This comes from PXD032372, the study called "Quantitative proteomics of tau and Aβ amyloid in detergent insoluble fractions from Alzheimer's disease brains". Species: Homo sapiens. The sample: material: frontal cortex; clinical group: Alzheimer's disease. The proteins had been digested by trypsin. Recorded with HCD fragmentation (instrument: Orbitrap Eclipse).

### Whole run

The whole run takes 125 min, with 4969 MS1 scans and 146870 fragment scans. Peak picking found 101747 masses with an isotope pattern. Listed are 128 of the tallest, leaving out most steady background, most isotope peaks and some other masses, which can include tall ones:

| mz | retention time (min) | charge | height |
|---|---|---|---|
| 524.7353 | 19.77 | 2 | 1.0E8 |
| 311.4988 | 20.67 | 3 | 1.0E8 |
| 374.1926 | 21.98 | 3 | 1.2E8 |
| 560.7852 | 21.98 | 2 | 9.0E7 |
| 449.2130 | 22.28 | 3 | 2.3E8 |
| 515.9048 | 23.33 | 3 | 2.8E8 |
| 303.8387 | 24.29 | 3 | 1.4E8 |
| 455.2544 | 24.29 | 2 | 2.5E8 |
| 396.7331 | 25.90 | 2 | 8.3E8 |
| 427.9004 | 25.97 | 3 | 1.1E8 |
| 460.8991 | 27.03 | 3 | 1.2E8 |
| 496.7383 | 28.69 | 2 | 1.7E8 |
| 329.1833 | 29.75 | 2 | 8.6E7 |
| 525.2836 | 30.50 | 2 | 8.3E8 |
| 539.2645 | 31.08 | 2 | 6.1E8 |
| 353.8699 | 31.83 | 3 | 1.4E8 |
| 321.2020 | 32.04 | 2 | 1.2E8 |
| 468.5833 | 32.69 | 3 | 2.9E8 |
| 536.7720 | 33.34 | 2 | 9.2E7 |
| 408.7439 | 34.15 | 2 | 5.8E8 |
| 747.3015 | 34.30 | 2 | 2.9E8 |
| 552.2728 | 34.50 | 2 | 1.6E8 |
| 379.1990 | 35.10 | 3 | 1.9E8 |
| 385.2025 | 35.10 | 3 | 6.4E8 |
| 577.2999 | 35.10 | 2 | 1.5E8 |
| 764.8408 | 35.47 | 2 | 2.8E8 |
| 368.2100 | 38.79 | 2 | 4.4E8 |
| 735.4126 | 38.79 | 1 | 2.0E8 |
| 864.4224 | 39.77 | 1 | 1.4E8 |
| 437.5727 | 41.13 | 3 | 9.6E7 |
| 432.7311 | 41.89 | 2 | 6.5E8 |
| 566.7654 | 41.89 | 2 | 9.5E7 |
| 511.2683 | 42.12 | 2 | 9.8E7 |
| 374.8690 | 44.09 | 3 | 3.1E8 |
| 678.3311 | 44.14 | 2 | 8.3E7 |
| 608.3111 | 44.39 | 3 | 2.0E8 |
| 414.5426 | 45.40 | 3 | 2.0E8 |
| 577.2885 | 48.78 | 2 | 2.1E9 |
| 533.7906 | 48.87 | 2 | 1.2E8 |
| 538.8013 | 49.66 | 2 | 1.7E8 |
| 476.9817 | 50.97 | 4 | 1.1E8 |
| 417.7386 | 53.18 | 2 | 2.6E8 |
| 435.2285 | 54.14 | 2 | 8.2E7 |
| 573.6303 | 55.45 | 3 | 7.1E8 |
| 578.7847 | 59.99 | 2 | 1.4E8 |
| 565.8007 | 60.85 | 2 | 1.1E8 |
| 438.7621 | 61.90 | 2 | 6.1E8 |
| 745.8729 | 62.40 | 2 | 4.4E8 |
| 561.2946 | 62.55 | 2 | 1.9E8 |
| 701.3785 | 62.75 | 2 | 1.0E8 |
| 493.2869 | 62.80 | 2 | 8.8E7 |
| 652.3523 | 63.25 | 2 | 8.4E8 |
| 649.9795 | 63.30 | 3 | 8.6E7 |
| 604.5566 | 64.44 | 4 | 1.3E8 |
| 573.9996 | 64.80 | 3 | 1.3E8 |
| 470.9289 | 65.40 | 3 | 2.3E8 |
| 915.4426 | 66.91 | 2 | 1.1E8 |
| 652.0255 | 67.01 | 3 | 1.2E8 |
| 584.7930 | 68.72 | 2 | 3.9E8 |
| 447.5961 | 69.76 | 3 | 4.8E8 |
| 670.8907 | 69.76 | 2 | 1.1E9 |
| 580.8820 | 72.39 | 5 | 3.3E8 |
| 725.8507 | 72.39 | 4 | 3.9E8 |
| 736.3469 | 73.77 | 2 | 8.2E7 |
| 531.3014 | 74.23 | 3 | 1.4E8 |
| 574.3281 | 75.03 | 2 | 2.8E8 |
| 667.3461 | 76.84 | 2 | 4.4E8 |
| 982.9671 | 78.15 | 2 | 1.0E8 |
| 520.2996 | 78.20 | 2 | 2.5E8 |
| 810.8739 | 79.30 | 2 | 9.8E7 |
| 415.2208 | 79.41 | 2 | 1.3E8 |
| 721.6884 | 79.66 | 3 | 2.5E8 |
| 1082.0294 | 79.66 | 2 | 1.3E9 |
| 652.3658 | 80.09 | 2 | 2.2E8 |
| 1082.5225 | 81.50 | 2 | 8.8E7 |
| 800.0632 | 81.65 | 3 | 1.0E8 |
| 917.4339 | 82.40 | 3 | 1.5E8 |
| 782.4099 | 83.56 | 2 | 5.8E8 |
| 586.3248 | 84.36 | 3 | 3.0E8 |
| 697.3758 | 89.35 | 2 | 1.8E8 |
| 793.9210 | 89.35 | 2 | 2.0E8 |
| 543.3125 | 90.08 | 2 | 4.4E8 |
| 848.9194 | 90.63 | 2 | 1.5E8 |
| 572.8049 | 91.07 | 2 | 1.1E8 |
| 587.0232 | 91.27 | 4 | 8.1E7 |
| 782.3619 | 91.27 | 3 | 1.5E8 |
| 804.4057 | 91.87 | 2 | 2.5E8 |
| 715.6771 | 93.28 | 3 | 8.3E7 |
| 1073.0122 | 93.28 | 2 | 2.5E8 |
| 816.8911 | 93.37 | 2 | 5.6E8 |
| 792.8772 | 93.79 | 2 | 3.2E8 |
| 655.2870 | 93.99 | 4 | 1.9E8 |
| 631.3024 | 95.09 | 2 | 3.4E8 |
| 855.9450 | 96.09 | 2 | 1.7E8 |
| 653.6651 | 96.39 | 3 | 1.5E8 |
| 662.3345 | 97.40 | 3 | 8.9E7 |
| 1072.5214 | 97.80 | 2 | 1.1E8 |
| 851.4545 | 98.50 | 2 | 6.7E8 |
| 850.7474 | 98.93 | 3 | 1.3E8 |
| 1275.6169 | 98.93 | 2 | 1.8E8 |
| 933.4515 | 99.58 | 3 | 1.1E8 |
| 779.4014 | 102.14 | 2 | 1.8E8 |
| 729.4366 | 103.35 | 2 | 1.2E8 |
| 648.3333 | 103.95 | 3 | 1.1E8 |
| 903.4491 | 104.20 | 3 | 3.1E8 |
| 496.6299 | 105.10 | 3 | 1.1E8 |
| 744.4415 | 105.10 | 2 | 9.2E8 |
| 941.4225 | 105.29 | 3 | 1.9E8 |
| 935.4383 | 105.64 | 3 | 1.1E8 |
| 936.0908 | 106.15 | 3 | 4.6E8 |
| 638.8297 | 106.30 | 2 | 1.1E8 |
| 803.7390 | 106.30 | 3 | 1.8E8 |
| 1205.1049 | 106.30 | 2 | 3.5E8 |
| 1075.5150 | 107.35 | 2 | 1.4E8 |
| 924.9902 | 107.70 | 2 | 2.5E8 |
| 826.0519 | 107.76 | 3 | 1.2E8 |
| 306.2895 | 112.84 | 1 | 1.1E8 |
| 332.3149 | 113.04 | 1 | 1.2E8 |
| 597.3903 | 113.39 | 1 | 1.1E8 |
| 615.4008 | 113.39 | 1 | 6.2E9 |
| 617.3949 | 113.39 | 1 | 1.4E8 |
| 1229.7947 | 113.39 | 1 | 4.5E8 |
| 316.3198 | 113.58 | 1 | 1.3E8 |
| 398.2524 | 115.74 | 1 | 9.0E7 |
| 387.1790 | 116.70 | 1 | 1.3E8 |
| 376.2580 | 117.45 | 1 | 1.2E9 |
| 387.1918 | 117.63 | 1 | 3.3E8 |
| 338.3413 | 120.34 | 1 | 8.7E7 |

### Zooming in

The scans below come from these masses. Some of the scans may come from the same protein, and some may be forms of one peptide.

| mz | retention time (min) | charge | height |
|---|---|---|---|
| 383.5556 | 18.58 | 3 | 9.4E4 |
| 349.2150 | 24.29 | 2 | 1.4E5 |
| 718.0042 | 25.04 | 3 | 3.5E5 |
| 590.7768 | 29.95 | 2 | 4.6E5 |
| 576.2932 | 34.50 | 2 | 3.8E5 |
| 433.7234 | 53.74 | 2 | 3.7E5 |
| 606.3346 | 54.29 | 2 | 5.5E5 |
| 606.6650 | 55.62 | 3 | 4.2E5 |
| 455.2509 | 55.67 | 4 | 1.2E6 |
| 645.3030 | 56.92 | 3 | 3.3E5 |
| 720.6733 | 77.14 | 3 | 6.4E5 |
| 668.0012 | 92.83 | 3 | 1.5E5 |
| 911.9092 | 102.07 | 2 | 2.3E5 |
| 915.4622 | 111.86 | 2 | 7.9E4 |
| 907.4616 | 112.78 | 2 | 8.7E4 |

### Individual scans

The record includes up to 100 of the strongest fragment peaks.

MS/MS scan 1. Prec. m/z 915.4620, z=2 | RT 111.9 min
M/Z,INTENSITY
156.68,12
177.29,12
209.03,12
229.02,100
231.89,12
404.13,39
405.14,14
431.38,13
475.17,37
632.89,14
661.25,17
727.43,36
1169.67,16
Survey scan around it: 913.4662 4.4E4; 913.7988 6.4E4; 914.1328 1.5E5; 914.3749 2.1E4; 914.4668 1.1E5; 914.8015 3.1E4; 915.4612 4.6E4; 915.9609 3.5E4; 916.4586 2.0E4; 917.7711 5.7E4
Putative peptide: C(+39.99)LM(+15.99)AWESIIPLLQEK 40%
Peaks accounted for: 404.13 (b3+) | 475.17 (b4+) | 727.43 (y6+) | 661.25 (b5+) | 1169.67 (y10+)

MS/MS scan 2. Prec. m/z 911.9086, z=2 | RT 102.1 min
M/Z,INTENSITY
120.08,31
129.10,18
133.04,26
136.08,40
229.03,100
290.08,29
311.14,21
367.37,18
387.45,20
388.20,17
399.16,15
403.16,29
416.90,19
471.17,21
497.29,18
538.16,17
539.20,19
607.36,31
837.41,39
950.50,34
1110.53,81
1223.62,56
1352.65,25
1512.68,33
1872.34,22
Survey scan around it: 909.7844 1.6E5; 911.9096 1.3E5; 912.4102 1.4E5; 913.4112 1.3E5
Putative peptide: YFC(+57.02)ELC(+57.02)LDDTLFAR 99%
Peaks accounted for: 1110.53 (y9+) | 1223.62 (y10+) | 136.08 (immonium Y) | 837.41 (y7+) | 950.50 (y8+) | 1512.68 (y12+) | 607.36 (y5+) | 120.08 (immonium F) | 403.16 (int(C(+57.02)EL)) | 133.04 (immonium C(cam)) | 1352.65 (y11+) | 471.17 (b3+) | 311.14 (b2+)

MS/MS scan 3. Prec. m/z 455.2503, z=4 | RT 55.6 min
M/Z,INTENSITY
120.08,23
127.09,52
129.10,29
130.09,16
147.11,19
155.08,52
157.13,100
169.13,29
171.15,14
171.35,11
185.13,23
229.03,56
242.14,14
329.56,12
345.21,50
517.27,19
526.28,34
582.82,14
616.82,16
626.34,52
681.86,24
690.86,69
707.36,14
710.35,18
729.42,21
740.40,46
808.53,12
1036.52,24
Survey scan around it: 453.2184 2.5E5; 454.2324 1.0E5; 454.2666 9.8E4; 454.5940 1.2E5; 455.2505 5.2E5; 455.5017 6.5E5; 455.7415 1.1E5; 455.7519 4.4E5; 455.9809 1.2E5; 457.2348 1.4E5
Putative peptide: ALGPVESLQGHLRDPTK 99%
Peaks accounted for: 157.13 (a2+) | 690.86 (y12++) | 155.08 (int(GP)) | 626.34 (y11++) | 127.09 (int(GP-CO)) | 345.21 (y3+) | 740.40 (y13++) | 526.28 (y9++) | 129.10 (y1-H2O+) | 681.86 (y12-H2O++) | 185.13 (b2+) | 729.42 (y6+) | 147.11 (y1+) | 517.27 (y9-H2O++) | 130.09 (y1-NH3+) | 582.82 (y10++)

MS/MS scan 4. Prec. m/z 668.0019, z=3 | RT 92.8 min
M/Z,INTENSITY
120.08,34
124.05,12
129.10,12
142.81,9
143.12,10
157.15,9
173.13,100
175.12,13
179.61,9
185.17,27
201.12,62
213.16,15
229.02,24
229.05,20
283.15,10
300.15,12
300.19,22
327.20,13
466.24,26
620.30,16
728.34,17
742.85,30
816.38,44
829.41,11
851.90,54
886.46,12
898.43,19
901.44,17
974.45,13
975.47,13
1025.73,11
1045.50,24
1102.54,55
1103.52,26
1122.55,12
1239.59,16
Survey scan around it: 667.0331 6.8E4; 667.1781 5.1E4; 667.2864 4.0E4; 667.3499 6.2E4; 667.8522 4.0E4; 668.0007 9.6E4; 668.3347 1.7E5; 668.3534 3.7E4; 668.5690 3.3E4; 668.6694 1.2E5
Putative peptide: SLVAFGTSHGFGLFDYQR 90%
Peaks accounted for: 173.13 (a2+) | 201.12 (b2+) | 1102.54 (y9+) | 851.90 (y15++) | 816.38 (y14++) | 120.08 (immonium F) | 742.85 (y13++) | 185.17 (int(LV-CO)) | 466.24 (y3+) | 1045.50 (y8+) | 300.19 (b3+) | 898.43 (y7+) | 901.44 (y16++) | 728.34 (y5+) | 620.30 (y10++) | 1239.59 (y10+) | 213.16 (int(LV)) | 175.12 (y1+)

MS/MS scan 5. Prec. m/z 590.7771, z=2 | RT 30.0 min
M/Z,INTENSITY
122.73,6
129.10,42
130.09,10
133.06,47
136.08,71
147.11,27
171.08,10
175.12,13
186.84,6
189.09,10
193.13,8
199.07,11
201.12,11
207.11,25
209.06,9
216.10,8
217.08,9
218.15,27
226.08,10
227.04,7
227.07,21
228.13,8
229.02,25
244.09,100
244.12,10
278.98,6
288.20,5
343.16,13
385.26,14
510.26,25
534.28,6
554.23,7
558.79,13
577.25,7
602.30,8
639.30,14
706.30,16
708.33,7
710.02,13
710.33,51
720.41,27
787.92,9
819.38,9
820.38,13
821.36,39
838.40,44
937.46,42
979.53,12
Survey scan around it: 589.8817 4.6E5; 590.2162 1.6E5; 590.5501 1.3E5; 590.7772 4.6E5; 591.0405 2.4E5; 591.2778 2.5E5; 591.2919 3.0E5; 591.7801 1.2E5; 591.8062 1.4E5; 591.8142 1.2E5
Putative peptide: DQVQAEYEAK 99%
Peaks accounted for: 244.09 (b2+) | 136.08 (immonium Y) | 710.33 (y6+) | 838.40 (y7+) | 937.46 (y8+) | 129.10 (y1-H2O+) | 821.36 (y7-NH3+) | 147.11 (y1+) | 218.15 (y2+) | 510.26 (y4+) | 227.07 (b2-NH3+) | 639.30 (y5+) | 343.16 (b3+) | 820.38 (y7-H2O+) | 201.12 (y2-NH3+) | 130.09 (y1-NH3+) | 226.08 (b2-H2O+) | 228.13 (int(QV)) | 216.10 (a2+)

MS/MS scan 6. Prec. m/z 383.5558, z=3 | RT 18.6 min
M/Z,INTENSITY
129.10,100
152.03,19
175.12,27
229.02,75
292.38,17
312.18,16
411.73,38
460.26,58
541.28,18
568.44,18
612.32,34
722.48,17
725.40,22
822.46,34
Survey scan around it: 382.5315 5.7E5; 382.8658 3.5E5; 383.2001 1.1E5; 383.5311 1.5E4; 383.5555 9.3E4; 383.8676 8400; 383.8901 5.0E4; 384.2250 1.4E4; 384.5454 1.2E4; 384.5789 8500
Putative peptide: TKPPIAAHASR 99%
Peaks accounted for: 460.26 (y9++) | 411.73 (y8++) | 822.46 (y8+) | 612.32 (y6+) | 175.12 (y1+) | 725.40 (y7+) | 541.28 (y5+)

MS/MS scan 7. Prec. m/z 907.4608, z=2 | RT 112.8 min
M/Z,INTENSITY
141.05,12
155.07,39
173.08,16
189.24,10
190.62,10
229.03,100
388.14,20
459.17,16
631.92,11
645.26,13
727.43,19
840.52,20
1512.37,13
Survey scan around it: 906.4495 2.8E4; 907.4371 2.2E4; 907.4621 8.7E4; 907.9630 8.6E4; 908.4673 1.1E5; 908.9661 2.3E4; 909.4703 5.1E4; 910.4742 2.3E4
Putative peptide: C(+39.99)LMAWESIIPLLQEK 35%
Peaks accounted for: 388.14 (b3+) | 840.52 (y7+) | 727.43 (y6+) | 459.17 (b4+) | 645.26 (b5+)

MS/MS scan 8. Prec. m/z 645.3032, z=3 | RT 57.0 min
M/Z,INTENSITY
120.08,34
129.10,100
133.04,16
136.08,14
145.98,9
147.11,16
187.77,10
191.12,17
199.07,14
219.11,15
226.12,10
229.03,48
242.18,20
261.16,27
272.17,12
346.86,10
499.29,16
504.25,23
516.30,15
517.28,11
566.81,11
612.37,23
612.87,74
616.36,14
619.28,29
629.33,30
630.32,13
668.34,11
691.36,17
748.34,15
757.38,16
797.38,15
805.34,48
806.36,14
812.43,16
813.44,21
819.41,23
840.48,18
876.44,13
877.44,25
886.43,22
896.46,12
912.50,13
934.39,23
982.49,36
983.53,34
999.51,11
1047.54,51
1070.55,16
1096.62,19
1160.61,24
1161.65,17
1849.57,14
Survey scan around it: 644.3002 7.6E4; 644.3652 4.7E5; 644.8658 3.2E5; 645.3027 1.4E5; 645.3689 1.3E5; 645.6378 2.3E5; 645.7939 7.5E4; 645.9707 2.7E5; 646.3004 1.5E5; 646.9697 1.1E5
Putative peptide: LKEQLLDC(+57.02)EGEDGWNK 99%
Peaks accounted for: 129.10 (y1-H2O+) | 805.34 (y7+) | 982.49 (b8-H2O+) | 619.28 (y5+) | 261.16 (y2+) | 934.39 (y8+) | 504.25 (y4+) | 612.37 (b5+) | 242.18 (b2+) | 840.48 (b7+) | 133.04 (immonium C(cam)) | 499.29 (b4+) | 147.11 (y1+) | 748.34 (y6+)
Probably mixed in: FAALEQPEVER/2 at m/z 644.83, with 219.11 (b2+) | 629.33 (y5+) | 757.38 (b7+) | 886.43 (b8+) | 999.51 (y8+) | 1070.55 (y9+)

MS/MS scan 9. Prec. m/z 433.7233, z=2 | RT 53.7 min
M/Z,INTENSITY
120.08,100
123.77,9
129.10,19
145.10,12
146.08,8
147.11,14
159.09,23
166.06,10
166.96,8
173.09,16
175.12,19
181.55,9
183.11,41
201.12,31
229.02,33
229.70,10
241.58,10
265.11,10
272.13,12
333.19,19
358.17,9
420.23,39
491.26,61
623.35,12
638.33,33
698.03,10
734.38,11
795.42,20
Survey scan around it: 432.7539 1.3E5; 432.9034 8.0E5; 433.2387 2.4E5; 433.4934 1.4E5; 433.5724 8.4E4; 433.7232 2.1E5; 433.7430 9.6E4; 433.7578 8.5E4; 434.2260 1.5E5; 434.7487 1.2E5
Putative peptide: EVFASWK 99%
Peaks accounted for: 120.08 (immonium F) | 491.26 (y4+) | 420.23 (y3+) | 638.33 (y5+) | 201.12 (a2+) | 159.09 (immonium W) | 333.19 (y2+) | 129.10 (y1-H2O+) | 147.11 (y1+) | 358.17 (b3-H2O+)

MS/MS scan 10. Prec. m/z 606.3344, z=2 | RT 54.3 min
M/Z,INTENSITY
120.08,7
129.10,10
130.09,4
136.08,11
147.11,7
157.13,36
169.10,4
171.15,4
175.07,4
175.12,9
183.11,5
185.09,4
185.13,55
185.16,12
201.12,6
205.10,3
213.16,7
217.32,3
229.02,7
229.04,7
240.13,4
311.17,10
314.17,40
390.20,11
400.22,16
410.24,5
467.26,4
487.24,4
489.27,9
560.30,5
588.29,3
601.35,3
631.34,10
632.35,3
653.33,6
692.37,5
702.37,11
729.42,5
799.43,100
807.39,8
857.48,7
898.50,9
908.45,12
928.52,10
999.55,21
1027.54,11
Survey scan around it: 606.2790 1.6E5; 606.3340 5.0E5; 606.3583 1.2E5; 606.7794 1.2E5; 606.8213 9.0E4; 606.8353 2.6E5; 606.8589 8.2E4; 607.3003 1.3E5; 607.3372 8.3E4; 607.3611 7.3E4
Putative peptide: ALEVPAAAVGGEK 99%
Peaks accounted for: 799.43 (y9+) | 185.13 (b2+) | 314.17 (b3+) | 157.13 (a2+) | 400.22 (y9++) | 390.20 (y4+) | 1027.54 (y11+) | 702.37 (y8+) | 631.34 (y7+) | 311.17 (int(PAAA)) | 129.10 (y1-H2O+) | 489.27 (y5+) | 898.50 (y10+) | 147.11 (y1+) | 560.30 (y6+) | 410.24 (int(PAAAV)) | 130.09 (y1-NH3+) | 169.10 (int(PA)) | 240.13 (int(PAA))

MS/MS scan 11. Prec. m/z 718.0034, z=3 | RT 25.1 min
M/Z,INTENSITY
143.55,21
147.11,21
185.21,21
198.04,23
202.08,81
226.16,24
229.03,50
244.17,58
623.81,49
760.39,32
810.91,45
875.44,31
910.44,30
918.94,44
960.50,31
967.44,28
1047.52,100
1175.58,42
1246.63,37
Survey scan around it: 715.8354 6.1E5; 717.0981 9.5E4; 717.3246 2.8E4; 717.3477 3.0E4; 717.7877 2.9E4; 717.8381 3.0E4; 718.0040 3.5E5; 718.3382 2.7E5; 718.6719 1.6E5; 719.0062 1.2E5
Putative peptide: SNNSETSSVAQSGSESKVEPK 99%
Peaks accounted for: 1047.52 (y10+) | 202.08 (b2+) | 244.17 (y2+) | 623.81 (y12++) | 810.91 (y16++) | 918.94 (y18++) | 1175.58 (y11+) | 1246.63 (y12+) | 760.39 (y15++) | 960.50 (y9+) | 875.44 (y17++) | 910.44 (y18-NH3++) | 967.44 (y19-NH3++) | 226.16 (y2-H2O+) | 147.11 (y1+)

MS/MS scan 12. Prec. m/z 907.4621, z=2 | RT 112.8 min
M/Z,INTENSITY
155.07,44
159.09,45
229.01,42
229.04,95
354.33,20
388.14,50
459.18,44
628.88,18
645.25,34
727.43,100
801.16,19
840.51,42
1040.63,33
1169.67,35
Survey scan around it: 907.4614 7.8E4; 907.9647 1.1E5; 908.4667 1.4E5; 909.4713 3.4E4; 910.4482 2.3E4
Putative peptide: C(+39.99)LMAWESIIPLLQEK 35%
Peaks accounted for: 727.43 (y6+) | 388.14 (b3+) | 159.09 (immonium W) | 459.18 (b4+) | 840.51 (y7+) | 1169.67 (y10+) | 645.25 (b5+) | 1040.63 (y9+)

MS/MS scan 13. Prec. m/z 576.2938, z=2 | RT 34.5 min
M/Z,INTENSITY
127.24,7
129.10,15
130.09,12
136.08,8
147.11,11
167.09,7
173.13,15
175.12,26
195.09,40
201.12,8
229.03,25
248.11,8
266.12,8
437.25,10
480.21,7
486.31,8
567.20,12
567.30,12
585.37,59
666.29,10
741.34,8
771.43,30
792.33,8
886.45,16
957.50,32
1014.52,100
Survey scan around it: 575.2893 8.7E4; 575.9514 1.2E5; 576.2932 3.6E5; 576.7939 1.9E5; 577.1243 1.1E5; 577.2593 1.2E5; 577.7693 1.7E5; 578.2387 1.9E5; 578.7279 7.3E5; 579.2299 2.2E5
Putative peptide: HGADADVPTLR 99%
Peaks accounted for: 1014.52 (y10+) | 585.37 (y5+) | 195.09 (b2+) | 957.50 (y9+) | 771.43 (y7+) | 175.12 (y1+) | 886.45 (y8+) | 567.30 (parent-H2O++) | 666.29 (b7+) | 266.12 (b3+) | 248.11 (b3-H2O+) | 486.31 (y4+) | 167.09 (a2+)

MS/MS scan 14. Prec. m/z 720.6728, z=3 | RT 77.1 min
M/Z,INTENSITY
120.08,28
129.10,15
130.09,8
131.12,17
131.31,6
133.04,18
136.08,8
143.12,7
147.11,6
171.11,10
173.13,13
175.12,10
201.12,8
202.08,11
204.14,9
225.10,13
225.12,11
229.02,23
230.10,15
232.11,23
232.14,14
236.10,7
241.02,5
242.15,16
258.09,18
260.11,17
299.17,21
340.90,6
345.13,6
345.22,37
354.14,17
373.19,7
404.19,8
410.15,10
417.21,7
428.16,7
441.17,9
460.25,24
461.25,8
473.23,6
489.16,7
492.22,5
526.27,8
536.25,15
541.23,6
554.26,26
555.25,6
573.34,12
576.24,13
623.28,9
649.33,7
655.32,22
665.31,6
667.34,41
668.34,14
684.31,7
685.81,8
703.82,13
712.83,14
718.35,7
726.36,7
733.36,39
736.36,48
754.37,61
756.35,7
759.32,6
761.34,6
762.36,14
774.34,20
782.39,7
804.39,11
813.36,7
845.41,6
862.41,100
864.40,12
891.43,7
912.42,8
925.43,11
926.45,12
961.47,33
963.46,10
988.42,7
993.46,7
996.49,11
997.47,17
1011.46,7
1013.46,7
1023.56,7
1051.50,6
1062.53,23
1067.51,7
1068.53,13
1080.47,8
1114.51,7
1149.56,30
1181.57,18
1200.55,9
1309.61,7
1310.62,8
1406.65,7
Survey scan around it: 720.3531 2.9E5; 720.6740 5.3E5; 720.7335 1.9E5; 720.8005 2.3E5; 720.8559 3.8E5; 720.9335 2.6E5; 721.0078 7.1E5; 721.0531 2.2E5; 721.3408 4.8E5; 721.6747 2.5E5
Putative peptide: SHESLLSPC(+57.02)STVEC(+57.02)LDLGR 99%
Peaks accounted for: 862.41 (y7+) | 754.37 (b7+) | 736.36 (b7-H2O+) | 667.34 (b6+) | 733.36 (y6+) | 345.22 (y3+) | 961.47 (y8+) | 1149.56 (y10+) | 554.26 (b5+) | 460.25 (y4+) | 1062.53 (y9+) | 133.04 (immonium C(cam)) | 258.09 (int(PC(+57.02))) | 354.14 (b3+) | 230.10 (int(PC(+57.02)-CO)) | 536.25 (b5-H2O+) | 232.14 (y2+) | 225.10 (b2+) | 173.13 (int(SL-CO)) | 703.82 (y12++) | 573.34 (y5+) | 171.11 (int(LG)) | 175.12 (y1+) | 441.17 (b4+) | 1310.62 (y11+ isotope) | 201.12 (int(SL)) | 1080.47 (b10-H2O+) | 1011.46 (b9+) | 1309.61 (y11+) | 417.21 (b8-H2O++) | 649.33 (b6-H2O+) | 1406.65 (y12+) | 143.12 (int(LG-CO)) | 993.46 (b18++)

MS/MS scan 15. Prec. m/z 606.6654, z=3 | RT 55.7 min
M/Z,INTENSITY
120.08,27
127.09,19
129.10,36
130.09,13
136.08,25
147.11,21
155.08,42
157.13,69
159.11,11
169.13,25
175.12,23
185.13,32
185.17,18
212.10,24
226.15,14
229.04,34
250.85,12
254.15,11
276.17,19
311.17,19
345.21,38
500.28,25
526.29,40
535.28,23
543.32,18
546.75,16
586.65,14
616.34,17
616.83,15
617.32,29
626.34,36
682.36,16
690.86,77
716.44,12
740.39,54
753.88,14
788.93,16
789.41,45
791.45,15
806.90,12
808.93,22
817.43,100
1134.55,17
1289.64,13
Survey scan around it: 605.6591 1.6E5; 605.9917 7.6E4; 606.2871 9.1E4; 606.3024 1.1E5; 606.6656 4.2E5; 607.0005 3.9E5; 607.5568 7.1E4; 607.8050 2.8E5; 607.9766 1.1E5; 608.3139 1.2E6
Same neutral mass as scan 3, in a different charge state and at about the same time. The peaks in common include that scan's b2+, y1+, y3+, y9++, y11++, y12++ and y13++.
Putative peptide: ALGPVESLQGHLRDPTK 99%
Peaks accounted for: 817.43 (y15++) | 690.86 (y12++) | 157.13 (a2+) | 740.39 (y13++) | 155.08 (int(GP)) | 526.29 (y9++) | 345.21 (y3+) | 626.34 (y11++) | 129.10 (y1-H2O+) | 185.13 (b2+) | 808.93 (y15-NH3++) | 147.11 (y1+) | 127.09 (int(GP-CO)) | 616.34 (y5+) | 788.93 (y14++) | 682.36 (y12-NH3++) | 130.09 (y1-NH3+) | 254.15 (int(GPV))

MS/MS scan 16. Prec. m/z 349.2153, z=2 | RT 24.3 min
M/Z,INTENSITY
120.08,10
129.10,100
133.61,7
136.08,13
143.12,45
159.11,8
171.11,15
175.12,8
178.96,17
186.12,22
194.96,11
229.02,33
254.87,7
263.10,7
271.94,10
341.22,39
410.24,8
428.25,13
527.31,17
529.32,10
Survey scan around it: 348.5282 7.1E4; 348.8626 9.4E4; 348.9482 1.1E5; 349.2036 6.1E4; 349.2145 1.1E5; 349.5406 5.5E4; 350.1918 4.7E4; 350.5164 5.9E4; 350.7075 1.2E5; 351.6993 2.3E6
Putative peptide: AVVSPPK 98%
Peaks accounted for: 129.10 (y1-H2O+) | 143.12 (a2+) | 341.22 (y3+) | 527.31 (y5+) | 171.11 (b2+) | 428.25 (y4+) | 410.24 (y4-H2O+)

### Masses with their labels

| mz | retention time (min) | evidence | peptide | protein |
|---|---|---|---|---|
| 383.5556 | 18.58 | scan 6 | TKPPIAAHASR | RANBP2 |
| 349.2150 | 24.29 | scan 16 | AVVSPPK | RANBP2 (or a close relative) |
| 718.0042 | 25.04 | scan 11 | SNNSETSSVAQSGSESKVEPK | RANBP2 (or a close relative) |
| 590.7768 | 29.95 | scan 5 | DQVQAEYEAK | SNX30 |
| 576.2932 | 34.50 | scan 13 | HGADADVPTLR | CELF5 |
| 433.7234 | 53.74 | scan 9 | EVFASWK | RASAL2 |
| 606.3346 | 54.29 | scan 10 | ALEVPAAAVGGEK | LLGL1 |
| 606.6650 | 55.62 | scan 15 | ALGPVESLQGHLRDPTK | LLGL1 |
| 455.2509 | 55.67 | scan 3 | ALGPVESLQGHLRDPTK | LLGL1 |
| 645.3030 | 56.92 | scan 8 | LKEQLLDC(+57.02)EGEDGWNK | RANBP2 (or a close relative) |
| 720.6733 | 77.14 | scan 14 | SHESLLSPC(+57.02)STVEC(+57.02)LDLGR | RASAL2 |
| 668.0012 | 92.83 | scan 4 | SLVAFGTSHGFGLFDYQR | LLGL1 |
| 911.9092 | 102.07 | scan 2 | YFC(+57.02)ELC(+57.02)LDDTLFAR | RASAL2 |
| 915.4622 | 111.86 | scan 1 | C(+39.99)LM(+15.99)AWESIIPLLQEK (only a guess) | SNX30, if the peptide is right |
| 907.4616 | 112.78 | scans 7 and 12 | C(+39.99)LMAWESIIPLLQEK (only a guess) | SNX30, if the peptide is right |

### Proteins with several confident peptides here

- Scans 2, 9 and 14: 3 peptides of Ras GTPase-activating protein nGAP (RASAL2, Q9UJF2). These scans cover residues 89-107, 187-200 and 451-457 of its 1139 residues.
- Scans 3, 4, 10 and 15: 3 peptides of Lethal(2) giant larvae protein homolog 1 (LLGL1, Q15334). These scans cover residues 194-210, 611-628 and 756-768 of its 1064 residues.
- Scans 6, 8, 11 and 16: 4 peptides of E3 SUMO-protein ligase RanBP2 (RANBP2, P49792). These scans cover residues 134-149, 982-992, 2507-2513 and 2555-2575 of its 3224 residues. 3 of the peptides could also come from a close relative.